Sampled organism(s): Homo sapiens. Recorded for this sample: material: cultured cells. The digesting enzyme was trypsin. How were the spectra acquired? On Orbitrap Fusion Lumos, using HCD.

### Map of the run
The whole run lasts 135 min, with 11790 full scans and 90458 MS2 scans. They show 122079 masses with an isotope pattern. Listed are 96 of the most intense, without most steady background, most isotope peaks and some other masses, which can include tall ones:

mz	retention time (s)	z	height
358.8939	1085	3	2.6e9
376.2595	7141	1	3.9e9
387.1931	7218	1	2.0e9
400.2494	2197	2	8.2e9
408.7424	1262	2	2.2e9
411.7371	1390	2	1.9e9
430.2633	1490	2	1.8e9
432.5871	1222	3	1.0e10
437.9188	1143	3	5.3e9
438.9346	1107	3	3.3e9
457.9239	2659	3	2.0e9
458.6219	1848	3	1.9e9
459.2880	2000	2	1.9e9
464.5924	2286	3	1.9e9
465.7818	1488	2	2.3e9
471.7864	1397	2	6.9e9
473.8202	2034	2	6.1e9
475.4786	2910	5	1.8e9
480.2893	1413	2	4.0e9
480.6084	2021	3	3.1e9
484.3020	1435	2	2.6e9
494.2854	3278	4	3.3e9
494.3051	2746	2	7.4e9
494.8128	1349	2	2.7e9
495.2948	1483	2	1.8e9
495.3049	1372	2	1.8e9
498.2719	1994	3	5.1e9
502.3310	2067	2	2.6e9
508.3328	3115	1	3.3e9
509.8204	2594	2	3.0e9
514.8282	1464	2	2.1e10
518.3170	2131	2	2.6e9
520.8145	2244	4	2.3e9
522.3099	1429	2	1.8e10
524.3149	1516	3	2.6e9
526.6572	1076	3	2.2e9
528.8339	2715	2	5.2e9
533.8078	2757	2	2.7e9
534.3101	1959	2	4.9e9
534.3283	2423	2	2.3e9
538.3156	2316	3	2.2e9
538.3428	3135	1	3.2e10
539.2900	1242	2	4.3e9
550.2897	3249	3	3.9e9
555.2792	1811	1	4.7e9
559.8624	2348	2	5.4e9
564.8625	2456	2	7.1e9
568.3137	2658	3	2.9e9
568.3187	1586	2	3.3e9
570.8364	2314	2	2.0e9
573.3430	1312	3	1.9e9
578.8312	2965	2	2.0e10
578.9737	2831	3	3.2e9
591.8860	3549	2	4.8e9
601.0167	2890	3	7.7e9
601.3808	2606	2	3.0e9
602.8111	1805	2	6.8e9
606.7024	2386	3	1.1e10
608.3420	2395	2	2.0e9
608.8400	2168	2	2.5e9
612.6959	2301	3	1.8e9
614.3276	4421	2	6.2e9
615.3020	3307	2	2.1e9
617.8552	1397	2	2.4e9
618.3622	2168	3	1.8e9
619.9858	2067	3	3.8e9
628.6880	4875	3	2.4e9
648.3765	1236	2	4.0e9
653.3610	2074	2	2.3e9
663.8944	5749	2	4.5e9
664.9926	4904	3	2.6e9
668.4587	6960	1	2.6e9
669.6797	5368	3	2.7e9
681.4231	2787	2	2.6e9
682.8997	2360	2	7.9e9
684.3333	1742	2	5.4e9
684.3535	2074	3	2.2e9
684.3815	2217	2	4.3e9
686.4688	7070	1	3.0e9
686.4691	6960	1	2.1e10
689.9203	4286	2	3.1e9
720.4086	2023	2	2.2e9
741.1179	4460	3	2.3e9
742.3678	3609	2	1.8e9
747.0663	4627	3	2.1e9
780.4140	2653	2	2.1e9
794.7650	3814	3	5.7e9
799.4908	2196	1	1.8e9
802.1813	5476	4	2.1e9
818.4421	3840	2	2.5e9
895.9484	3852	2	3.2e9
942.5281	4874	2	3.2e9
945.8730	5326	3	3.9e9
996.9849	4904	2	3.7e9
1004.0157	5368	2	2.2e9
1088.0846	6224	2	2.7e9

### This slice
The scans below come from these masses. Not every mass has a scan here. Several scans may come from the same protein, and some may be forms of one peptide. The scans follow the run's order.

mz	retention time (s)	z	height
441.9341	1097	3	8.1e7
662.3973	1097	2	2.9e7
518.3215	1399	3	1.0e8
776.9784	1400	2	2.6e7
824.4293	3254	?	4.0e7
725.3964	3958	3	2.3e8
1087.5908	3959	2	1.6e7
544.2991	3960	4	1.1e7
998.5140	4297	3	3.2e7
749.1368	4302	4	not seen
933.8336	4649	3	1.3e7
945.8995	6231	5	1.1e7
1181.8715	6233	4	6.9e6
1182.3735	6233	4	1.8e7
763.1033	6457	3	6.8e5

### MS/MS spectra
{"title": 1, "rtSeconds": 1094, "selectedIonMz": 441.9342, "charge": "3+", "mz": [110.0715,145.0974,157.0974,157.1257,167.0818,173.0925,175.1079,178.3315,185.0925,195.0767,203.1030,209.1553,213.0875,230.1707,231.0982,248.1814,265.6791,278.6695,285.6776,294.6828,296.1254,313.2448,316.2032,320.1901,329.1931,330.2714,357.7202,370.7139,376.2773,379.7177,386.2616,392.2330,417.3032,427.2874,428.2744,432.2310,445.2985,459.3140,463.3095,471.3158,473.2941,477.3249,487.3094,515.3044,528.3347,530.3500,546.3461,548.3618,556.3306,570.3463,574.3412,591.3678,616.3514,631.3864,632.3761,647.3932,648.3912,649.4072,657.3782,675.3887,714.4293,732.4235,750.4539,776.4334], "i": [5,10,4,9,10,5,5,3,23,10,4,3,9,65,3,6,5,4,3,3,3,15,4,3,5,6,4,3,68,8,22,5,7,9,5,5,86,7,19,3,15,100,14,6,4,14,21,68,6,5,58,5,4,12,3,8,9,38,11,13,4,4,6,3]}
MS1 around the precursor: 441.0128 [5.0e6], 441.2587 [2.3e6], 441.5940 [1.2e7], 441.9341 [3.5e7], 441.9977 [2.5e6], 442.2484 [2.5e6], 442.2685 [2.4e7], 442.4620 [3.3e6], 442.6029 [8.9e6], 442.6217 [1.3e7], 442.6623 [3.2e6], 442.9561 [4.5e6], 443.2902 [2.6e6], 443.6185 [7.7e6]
Candidates, best first: {"SK[+229.1629]ETTATK[+229.1629]": "confident"}
From: Mitochondrial import receptor subunit TOM34 (TOMM34, Q15785)
Fragment ions: y2 at 477.3249; b2 at 445.2985; y3 at 548.3618; y1 at 376.2773; whole tag at 230.1707; b3 at 574.3412; y4 at 649.4072; int TT-H2O at 185.0925; a3 at 546.3461; int K[+229.1629]E at 487.3094; y3-H2O at 530.3500; b4 at 675.3887; b4-H2O at 657.3782; int TA-CO at 145.0974; int ET-H2O at 213.0875; b2-H2O at 427.2874; a4 at 647.3932; b5-H2O²⁺ at 379.7177; y2-H2O at 459.3140; a2 at 417.3032; y5 at 750.4539; b3-H2O at 556.3306; y3-H2O²⁺ at 265.6791; b4-H2O²⁺ at 329.1931; int TA at 173.0925; int TT-CO at 175.1079; b2-NH3 at 428.2744; b3-H2O²⁺ at 278.6695; y4-H2O²⁺ at 316.2032; int TT at 203.1030; b5 at 776.4334; int ET at 231.0982

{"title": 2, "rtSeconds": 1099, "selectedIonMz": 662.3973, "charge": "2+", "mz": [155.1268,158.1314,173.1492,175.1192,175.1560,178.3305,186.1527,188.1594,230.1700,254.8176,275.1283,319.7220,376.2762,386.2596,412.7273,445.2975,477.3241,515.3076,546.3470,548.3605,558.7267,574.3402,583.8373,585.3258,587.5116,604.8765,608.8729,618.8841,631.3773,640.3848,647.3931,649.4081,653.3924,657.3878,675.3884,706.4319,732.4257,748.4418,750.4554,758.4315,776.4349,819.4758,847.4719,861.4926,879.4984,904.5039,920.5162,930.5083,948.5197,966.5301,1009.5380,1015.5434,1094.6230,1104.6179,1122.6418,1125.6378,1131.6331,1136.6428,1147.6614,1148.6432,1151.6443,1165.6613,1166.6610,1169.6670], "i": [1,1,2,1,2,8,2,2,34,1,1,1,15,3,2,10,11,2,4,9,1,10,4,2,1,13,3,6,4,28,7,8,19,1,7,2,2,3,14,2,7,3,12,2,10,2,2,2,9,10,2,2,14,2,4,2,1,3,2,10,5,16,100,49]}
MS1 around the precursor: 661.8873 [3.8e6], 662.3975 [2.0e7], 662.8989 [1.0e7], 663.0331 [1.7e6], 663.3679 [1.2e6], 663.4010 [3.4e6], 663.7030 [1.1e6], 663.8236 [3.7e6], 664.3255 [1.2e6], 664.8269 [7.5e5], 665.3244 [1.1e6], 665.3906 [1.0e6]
Same neutral mass as scan 1, at another charge and at about the same time. The peaks in common include that scan's b3, b4, b5, y1, y2, y3, y4 and y5.
Candidates, best first: {"SK[+229.1629]ETTATK[+229.1629]": "confident"}
From: Mitochondrial import receptor subunit TOM34 (TOMM34, Q15785)
Fragment ions: whole tag at 230.1700; precursor-H2O²⁺ at 653.3924; y1 at 376.2762; y5 at 750.4554; b6 at 847.4719; y2 at 477.3241; b2 at 445.2975; b3 at 574.3402; y6 at 879.4984; y3 at 548.3605; b7 at 948.5197; y4 at 649.4081; b5 at 776.4349; a4 at 647.3931; b4 at 675.3884; y7²⁺ at 618.8841; a3 at 546.3470; a6 at 819.4758; a5 at 748.4418; y6-H2O at 861.4926; b5-H2O at 758.4315; b7-H2O at 930.5083

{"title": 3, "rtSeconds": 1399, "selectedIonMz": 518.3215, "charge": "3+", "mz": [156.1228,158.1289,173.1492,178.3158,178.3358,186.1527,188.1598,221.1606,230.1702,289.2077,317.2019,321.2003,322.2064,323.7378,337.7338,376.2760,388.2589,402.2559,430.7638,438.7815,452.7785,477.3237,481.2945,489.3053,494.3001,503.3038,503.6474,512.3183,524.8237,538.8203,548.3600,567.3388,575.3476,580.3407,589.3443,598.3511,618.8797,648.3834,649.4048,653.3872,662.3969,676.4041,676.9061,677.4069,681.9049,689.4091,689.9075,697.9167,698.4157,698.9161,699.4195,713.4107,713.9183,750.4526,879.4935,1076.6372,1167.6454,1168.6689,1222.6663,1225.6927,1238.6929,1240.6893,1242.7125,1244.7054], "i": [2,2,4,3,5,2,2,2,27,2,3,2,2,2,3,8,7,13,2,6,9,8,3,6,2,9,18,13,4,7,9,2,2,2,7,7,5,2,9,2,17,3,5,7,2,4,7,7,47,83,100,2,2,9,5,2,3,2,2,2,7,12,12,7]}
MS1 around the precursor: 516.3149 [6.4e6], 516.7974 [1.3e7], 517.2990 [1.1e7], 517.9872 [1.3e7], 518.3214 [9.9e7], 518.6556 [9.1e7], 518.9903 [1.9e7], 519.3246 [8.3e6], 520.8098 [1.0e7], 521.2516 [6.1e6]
Compared with scan 1, the neutral mass is about 229.16 Da heavier. The peaks in common include scan 1's y1, y2, y3, y4 and y5.
Candidates, best first: {"[+229.1629]-SK[+229.1629]ETTATK[+229.1629]": "confident"}
From: Mitochondrial import receptor subunit TOM34 (TOMM34, Q15785)
Fragment ions: whole tag at 230.1702; precursor-H2O³⁺ at 512.3183; b3²⁺ at 402.2559; y3 at 548.3600; b4²⁺ at 452.7785; y5 at 750.4526; y4 at 649.4048; b5²⁺ at 503.3038; y2 at 477.3237; y1 at 376.2760; b6²⁺ at 538.8203; b7²⁺ at 589.3443; y6 at 879.4935; y7²⁺ at 618.8797; b2²⁺ at 337.7338; b1 at 317.2019; b6 at 1076.6372; a1 at 289.2077; b7-H2O²⁺ at 580.3407; b5-H2O²⁺ at 494.3001

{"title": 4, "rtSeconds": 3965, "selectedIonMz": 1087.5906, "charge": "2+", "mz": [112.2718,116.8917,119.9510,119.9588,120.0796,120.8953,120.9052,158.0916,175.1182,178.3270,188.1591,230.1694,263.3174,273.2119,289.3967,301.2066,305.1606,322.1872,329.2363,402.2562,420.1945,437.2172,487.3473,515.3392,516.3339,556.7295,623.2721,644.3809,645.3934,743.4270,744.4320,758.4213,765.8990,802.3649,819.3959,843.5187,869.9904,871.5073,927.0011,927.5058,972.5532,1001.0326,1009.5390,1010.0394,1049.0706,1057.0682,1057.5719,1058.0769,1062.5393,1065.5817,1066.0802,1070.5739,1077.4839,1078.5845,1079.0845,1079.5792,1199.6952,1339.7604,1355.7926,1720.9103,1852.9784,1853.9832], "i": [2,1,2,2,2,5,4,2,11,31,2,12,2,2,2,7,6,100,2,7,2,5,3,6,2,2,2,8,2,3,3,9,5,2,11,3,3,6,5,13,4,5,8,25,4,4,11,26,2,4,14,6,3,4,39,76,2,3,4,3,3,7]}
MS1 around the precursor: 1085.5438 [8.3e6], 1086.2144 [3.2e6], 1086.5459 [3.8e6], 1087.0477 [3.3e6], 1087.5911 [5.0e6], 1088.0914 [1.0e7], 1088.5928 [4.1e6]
Candidates, best first: {"[+229.1629]-ATLENITNLRPVGEDFR": "confident"}
From: CXXC motif containing zinc binding protein (CZIB, Q9NWV4)
Fragment ions: y2 at 322.1872; precursor-NH3²⁺+i at 1079.5792; precursor-NH3²⁺ at 1079.0845; whole tag at 230.1694; y7 at 819.3959; y1 at 175.1182; b5 at 758.4213; b4 at 644.3809; b2 at 402.2562; b1 at 301.2066; y9-H2O at 1070.5739; y2-NH3 at 305.1606; b6 at 871.5073; b3 at 515.3392; b15²⁺ at 927.0011; y3 at 437.2172; y13²⁺ at 765.8990; precursor-H2O²⁺ at 1078.5845; b10 at 1355.7926; b7 at 972.5532; b15 at 1852.9784; a3 at 487.3473; b9 at 1199.6952; y5 at 623.2721; y7-NH3 at 802.3649; y3-NH3 at 420.1945; a1 at 273.2119; y1-NH3 at 158.0916; immonium F at 120.0796

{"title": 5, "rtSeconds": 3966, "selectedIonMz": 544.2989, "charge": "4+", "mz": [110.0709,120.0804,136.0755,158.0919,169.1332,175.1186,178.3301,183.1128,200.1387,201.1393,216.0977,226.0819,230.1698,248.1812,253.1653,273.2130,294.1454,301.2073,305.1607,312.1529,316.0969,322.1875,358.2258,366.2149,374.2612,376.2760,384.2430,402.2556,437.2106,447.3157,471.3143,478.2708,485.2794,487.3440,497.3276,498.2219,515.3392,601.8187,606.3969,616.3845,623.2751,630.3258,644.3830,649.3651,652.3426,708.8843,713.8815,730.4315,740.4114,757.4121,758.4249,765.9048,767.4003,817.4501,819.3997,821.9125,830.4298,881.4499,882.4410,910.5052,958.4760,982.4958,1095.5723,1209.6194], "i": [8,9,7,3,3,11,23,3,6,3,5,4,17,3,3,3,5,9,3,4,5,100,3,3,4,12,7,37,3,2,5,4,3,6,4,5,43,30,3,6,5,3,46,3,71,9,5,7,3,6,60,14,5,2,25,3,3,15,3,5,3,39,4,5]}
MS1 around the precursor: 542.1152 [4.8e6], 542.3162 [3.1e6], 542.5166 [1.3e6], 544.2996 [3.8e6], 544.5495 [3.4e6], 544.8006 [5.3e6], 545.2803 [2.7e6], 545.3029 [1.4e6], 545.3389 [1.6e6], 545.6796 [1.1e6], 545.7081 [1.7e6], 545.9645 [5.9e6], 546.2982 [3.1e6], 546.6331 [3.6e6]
Same neutral mass as scan 4, in a different charge state and at about the same time. The peaks in common include that scan's b4, b5, y1, y2, y3, y5, y7 and y13²⁺.
Candidates, best first: {"[+229.1629]-ATLENITNLRPVGEDFR": "confident"}
From: CXXC motif containing zinc binding protein (CZIB, Q9NWV4)
Fragment ions: y2 at 322.1875; y11²⁺ at 652.3426; b5 at 758.4249; b4 at 644.3830; b3 at 515.3392; b2 at 402.2556; y10²⁺ at 601.8187; y7 at 819.3997; whole tag at 230.1698; y13²⁺ at 765.9048; y1 at 175.1186; y12²⁺ at 708.8843; immonium F at 120.0804; b1 at 301.2073; b2-H2O at 384.2430; a5 at 730.4315; a3 at 487.3440; a4 at 616.3845; int TN at 216.0977; int PVGED at 498.2219; y5 at 623.2751; b3-H2O at 497.3276; a2 at 374.2612; y3 at 437.2106; y2-NH3 at 305.1607; y14-NH3²⁺ at 821.9125; int TNLR at 485.2794; y8-NH3 at 958.4760; y1-NH3 at 158.0919; b5-H2O at 740.4114; y14²⁺ at 830.4298; a1 at 273.2130

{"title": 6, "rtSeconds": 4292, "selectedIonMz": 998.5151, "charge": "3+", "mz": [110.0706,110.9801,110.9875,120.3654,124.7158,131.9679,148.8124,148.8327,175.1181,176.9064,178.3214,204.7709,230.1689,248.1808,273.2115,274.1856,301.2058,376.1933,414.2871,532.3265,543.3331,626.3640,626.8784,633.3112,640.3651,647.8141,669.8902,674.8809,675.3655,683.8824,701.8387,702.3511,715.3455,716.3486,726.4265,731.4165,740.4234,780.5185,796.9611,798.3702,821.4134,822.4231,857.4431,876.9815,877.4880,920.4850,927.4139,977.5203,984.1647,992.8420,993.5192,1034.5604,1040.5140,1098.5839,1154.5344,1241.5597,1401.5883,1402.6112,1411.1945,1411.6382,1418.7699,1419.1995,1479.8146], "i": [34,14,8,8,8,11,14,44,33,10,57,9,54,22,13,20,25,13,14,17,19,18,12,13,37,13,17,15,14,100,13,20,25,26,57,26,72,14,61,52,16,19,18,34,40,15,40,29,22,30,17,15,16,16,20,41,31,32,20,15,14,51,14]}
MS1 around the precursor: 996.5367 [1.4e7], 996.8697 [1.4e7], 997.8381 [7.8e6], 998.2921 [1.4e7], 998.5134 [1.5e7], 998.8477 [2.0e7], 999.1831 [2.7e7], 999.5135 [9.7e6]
Candidates, best first: {"[+229.1629]-AIEK[+229.1629]YSESLLC[+57.0215]SNLESATYSNR": "confident"}
From: Mitochondrial import receptor subunit TOM34 (TOMM34, Q15785)
Fragment ions: b8²⁺ at 683.8824; b9²⁺ at 740.4234; b10²⁺ at 796.9611; whole tag at 230.1689; y7 at 798.3702; y11 at 1241.5597; y8 at 927.4139; b11²⁺+i at 877.4880; b7²⁺ at 640.3651; b11²⁺ at 876.9815; y1 at 175.1181; y12 at 1401.5883; precursor-NH3³⁺ at 992.8420; b13²⁺ at 977.5203; b9-H2O²⁺ at 731.4165; b1 at 301.2058; y10 at 1154.5344; b3 at 543.3331; b5²⁺ at 532.3265; b15²⁺ at 1098.5839; y9 at 1040.5140; b8-H2O²⁺ at 674.8809; b12²⁺ at 920.4850; b8-NH3²⁺ at 675.3655; b2 at 414.2871; y3 at 376.1933; a1 at 273.2115

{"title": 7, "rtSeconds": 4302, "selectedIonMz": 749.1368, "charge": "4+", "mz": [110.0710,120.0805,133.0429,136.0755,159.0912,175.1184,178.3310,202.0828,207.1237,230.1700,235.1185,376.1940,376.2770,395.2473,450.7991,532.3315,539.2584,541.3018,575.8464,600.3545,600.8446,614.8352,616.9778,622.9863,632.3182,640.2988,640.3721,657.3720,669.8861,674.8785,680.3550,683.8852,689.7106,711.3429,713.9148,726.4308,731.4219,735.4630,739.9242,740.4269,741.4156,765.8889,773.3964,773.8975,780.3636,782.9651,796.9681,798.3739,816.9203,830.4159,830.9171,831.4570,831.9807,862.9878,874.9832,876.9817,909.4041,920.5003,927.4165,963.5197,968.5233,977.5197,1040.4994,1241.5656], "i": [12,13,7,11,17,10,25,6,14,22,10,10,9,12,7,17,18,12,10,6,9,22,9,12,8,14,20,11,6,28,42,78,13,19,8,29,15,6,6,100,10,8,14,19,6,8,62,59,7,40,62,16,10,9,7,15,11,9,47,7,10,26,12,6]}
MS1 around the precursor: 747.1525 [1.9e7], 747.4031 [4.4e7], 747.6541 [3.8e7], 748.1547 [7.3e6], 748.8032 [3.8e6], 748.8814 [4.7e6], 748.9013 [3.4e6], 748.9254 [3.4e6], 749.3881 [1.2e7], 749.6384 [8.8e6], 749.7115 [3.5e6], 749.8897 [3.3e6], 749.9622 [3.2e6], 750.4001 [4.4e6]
Same neutral mass as scan 6, at another charge and at about the same time. Shared peaks include that scan's b12²⁺, b13²⁺, y1, y3, y7, y8, y9 and y11.
Candidates, best first: {"[+229.1629]-AIEK[+229.1629]YSESLLC[+57.0215]SNLESATYSNR": "confident"}
From: Mitochondrial import receptor subunit TOM34 (TOMM34, Q15785)
Fragment ions: b9²⁺ at 740.4269; b8²⁺ at 683.8852; b10²⁺ at 796.9681; y7 at 798.3739; y8 at 927.4165; b8-H2O²⁺ at 674.8785; b13²⁺ at 977.5197; whole tag at 230.1700; b7²⁺ at 640.3721; y6 at 711.3429; y4 at 539.2584; b5²⁺ at 532.3315; b11²⁺ at 876.9817; b9-H2O²⁺ at 731.4219; y5 at 640.2988; y9 at 1040.4994; y8-H2O at 909.4041; immonium Y at 136.0755; y3 at 376.1940; y1 at 175.1184; b6²⁺ at 575.8464; b13-H2O²⁺ at 968.5233; b12²⁺ at 920.5003; b4²⁺ at 450.7991; immonium C(cam) at 133.0429; y11 at 1241.5656; int SN at 202.0828; y7-H2O at 780.3636

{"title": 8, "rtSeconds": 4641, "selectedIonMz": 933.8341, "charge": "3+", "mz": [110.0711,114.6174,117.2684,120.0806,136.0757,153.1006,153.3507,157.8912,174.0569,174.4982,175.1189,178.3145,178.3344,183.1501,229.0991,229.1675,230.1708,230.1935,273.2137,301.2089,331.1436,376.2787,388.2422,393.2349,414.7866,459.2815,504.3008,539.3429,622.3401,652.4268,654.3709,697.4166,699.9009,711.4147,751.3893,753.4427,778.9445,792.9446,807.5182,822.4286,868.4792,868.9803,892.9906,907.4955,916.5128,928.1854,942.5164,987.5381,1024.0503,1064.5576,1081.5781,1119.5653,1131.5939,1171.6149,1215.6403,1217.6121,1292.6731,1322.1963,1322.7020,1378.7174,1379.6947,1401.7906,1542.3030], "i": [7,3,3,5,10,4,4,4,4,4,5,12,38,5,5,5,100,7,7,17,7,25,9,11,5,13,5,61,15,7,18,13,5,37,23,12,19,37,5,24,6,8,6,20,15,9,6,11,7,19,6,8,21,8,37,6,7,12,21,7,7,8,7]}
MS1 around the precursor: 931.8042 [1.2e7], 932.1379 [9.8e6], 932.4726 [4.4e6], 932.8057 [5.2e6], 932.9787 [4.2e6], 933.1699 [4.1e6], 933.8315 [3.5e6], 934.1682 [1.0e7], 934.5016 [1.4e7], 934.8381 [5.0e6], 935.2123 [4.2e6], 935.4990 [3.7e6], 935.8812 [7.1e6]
Candidates, best first: {"[+229.1629]-ASAYEALEK[+229.1629]YPMAYVDYK[+229.1629]": "confident"}
From: Mitochondrial import receptor subunit TOM34 (TOMM34, Q15785)
Fragment ions: whole tag at 230.1708; y2 at 539.3429; b9²⁺ at 711.4147; b10²⁺ at 792.9446; y8 at 1215.6403; y1 at 376.2787; b6 at 822.4286; b5 at 751.3893; b8 at 1064.5576; y3 at 654.3709; b1 at 301.2089; y5 at 916.5128; b4 at 622.3401; b3 at 459.2815; y4 at 753.4427; y6 at 987.5381; immonium Y at 136.0757; b2 at 388.2422; y10²⁺+i at 868.9803; b14²⁺ at 1024.0503; a1 at 273.2137; y9 at 1378.7174; b13²⁺ at 942.5164; y10²⁺ at 868.4792

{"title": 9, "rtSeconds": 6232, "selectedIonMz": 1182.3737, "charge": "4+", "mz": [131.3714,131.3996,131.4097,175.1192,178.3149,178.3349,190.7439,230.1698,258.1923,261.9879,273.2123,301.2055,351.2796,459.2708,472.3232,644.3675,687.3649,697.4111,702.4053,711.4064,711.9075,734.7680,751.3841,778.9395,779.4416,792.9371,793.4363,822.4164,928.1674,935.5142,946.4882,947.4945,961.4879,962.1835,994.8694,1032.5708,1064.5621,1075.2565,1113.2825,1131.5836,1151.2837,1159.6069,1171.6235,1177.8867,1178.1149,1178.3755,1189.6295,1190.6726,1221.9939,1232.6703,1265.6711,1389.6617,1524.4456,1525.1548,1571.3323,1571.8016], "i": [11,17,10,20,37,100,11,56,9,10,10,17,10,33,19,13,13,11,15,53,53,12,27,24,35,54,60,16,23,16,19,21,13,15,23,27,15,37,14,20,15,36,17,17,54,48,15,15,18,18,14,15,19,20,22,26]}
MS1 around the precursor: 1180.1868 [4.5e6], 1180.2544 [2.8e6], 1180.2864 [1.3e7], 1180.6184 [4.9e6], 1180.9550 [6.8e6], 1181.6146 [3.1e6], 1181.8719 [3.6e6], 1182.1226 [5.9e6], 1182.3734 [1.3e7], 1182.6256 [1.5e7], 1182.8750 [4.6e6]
Candidates, best first: {"[+229.1629]-ASAYEALEK[+229.1629]YPMAYVDYK[+229.1629]TVLQIDDNVTSAVEGINR as its M+2 isotope": "probable"}
From: Mitochondrial import receptor subunit TOM34 (TOMM34, Q15785)
Fragment ions: b10²⁺+i at 793.4363; whole tag at 230.1698; b10²⁺ at 792.9371; b9²⁺+i at 711.9075; b9²⁺ at 711.4064; y11 at 1159.6069; b3 at 459.2708; b5 at 751.3841; y9+i at 947.4945; y1 at 175.1192; y9 at 946.4882; y20²⁺ at 1232.6703; b1 at 301.2055; b7 at 935.5142; b6 at 822.4164; b9-H2O²⁺ at 702.4053; y13 at 1389.6617; b8 at 1064.5621; y6 at 687.3649; a1 at 273.2123

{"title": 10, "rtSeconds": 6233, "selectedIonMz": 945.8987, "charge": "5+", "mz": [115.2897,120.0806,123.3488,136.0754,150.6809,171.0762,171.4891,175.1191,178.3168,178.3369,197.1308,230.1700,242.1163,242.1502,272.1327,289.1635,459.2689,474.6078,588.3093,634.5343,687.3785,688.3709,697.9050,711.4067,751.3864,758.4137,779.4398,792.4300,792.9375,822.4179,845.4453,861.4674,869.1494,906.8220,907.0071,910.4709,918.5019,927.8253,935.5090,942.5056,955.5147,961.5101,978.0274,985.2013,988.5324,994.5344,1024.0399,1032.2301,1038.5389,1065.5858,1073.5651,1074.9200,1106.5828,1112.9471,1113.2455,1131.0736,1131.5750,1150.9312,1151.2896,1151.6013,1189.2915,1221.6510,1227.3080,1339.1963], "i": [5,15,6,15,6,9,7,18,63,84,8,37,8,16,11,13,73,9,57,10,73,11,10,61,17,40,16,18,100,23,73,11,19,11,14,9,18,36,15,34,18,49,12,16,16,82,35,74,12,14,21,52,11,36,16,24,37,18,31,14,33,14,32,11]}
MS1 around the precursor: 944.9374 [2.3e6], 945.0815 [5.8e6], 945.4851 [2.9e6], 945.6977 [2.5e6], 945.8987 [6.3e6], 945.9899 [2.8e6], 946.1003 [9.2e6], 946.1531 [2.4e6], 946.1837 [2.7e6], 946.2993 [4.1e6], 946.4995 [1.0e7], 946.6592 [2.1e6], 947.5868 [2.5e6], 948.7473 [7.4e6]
Candidates, best first: {"[+229.1629]-ASAYEALEK[+229.1629]YPMAYVDYK[+229.1629]TVLQIDDNVTSAVEGINR as its M+1 isotope": "likely", "[+229.1629]-ASAYEALEK[+229.1629]YPMAYVDYK[+229.1629]TVLQIDDN[+0.9840]VTSAVEGINR": "unlikely"}
Either deamidation, or the instrument picked a heavier isotope.
From: Mitochondrial import receptor subunit TOM34 (TOMM34, Q15785)
Fragment ions under the best match: b10²⁺ at 792.9375; b20³⁺ at 994.5344; b21³⁺ at 1032.2301; y8 at 845.4453; y6 at 687.3785; b3 at 459.2689; b9²⁺ at 711.4067; y5 at 588.3093; b22³⁺ at 1074.9200; b19³⁺ at 961.5101; y7 at 758.4137; b16²⁺+i at 1131.5750; whole tag at 230.1700; b18³⁺ at 927.8253; b14²⁺ at 1024.0399; b13²⁺ at 942.5056; b25³⁺ at 1189.2915; b26³⁺ at 1227.3080; b16²⁺ at 1131.0736; b6 at 822.4179; b15²⁺ at 1073.5651; y1 at 175.1191; b5 at 751.3864; int LQ at 242.1502; b7 at 935.5090; immonium Y at 136.0754; y2 at 289.1635; y2-NH3 at 272.1327

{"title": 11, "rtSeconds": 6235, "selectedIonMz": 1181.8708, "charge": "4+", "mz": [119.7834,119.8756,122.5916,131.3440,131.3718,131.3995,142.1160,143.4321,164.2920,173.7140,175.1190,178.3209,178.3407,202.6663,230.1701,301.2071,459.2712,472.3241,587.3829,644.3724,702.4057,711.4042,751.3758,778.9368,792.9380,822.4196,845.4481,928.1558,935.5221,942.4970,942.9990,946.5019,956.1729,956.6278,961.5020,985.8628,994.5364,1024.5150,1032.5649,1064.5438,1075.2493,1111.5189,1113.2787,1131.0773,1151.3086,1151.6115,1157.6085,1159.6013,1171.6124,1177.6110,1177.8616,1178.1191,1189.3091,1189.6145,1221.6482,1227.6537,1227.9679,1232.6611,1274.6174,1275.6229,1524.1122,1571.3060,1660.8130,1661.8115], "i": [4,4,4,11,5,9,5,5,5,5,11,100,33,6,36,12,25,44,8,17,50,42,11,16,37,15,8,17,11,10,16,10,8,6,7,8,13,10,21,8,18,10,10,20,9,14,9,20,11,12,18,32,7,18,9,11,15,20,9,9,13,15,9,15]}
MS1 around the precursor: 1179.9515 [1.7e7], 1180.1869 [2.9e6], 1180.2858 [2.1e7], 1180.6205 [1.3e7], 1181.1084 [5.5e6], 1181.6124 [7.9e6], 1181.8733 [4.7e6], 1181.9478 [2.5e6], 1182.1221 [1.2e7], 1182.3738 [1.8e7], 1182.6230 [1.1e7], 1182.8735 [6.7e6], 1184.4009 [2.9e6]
Relative to scan 8, the neutral mass is about 1924.97 Da heavier. Recurring here: scan 8's b1, b3, b5, b6, b8, b9²⁺, b10²⁺ and b13²⁺.
Candidates, best first: {"[+229.1629]-ASAYEALEK[+229.1629]YPMAYVDYK[+229.1629]TVLQIDDNVTSAVEGINR": "probable"}
From: Mitochondrial import receptor subunit TOM34 (TOMM34, Q15785)
Fragment ions: b9-H2O²⁺ at 702.4057; b9²⁺ at 711.4042; b10²⁺ at 792.9380; whole tag at 230.1701; precursor-NH3⁴⁺+2i at 1178.1191; b3 at 459.2712; b16²⁺ at 1131.0773; y20²⁺ at 1232.6611; y11 at 1159.6013; precursor-NH3⁴⁺+i at 1177.8616; b13²⁺+i at 942.9990; b6 at 822.4196; b20³⁺ at 994.5364; precursor-NH3⁴⁺ at 1177.6110; b1 at 301.2071; y1 at 175.1190; b5 at 751.3758; y9 at 946.5019; b13²⁺ at 942.4970; y12+i at 1275.6229; y12 at 1274.6174; b8 at 1064.5438; y8 at 845.4481; b25³⁺ at 1189.3091; b19³⁺ at 961.5020

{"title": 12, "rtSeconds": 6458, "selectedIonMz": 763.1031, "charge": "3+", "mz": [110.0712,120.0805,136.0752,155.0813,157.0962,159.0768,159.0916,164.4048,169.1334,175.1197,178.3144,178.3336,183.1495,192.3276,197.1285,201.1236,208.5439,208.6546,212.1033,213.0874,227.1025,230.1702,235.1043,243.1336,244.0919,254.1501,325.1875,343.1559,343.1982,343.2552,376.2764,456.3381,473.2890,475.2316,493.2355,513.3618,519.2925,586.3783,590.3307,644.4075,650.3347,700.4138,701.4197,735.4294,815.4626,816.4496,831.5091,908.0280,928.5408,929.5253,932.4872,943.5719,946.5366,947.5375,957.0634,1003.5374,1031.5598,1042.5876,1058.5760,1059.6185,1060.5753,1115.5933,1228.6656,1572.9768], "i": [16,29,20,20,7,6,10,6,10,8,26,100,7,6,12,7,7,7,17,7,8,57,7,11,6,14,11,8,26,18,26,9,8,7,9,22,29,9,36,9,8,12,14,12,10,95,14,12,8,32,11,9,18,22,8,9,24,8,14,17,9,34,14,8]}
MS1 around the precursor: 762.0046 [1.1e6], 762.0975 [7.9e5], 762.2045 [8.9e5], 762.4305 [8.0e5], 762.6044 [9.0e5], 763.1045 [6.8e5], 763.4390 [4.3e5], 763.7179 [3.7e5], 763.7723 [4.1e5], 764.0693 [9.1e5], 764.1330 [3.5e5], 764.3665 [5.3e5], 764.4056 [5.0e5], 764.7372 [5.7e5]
Candidates, best first: not identified

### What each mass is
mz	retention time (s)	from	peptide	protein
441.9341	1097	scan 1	SK[+229.1629]ETTATK[+229.1629]	TOMM34
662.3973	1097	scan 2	SK[+229.1629]ETTATK[+229.1629]	TOMM34
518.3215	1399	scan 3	[+229.1629]-SK[+229.1629]ETTATK[+229.1629]	TOMM34
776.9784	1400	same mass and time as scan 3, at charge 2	[+229.1629]-SK[+229.1629]ETTATK[+229.1629]	TOMM34
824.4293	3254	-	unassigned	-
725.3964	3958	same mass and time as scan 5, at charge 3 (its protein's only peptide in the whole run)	[+229.1629]-ATLENITNLRPVGEDFR	CZIB (rests on one peptide)
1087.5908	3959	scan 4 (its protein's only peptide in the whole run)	[+229.1629]-ATLENITNLRPVGEDFR	CZIB (rests on one peptide)
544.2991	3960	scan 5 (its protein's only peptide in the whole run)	[+229.1629]-ATLENITNLRPVGEDFR	CZIB (rests on one peptide)
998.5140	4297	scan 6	[+229.1629]-AIEK[+229.1629]YSESLLC[+57.0215]SNLESATYSNR	TOMM34
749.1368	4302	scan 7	[+229.1629]-AIEK[+229.1629]YSESLLC[+57.0215]SNLESATYSNR	TOMM34
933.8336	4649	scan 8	[+229.1629]-ASAYEALEK[+229.1629]YPMAYVDYK[+229.1629]	TOMM34
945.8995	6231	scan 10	[+229.1629]-ASAYEALEK[+229.1629]YPMAYVDYK[+229.1629]TVLQIDDNVTSAVEGINR as its M+1 isotope (uncertain)	TOMM34
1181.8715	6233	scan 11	[+229.1629]-ASAYEALEK[+229.1629]YPMAYVDYK[+229.1629]TVLQIDDNVTSAVEGINR	TOMM34
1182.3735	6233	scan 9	[+229.1629]-ASAYEALEK[+229.1629]YPMAYVDYK[+229.1629]TVLQIDDNVTSAVEGINR as its M+2 isotope	TOMM34
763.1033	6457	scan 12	unassigned	-

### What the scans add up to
- Scans 1, 2, 3, 6, 7, 8, 9, 10 and 11: 4 peptides of Mitochondrial import receptor subunit TOM34 (TOMM34, Q15785). These scans cover residues 92-127, 174-181 and 212-233 of its 309 residues.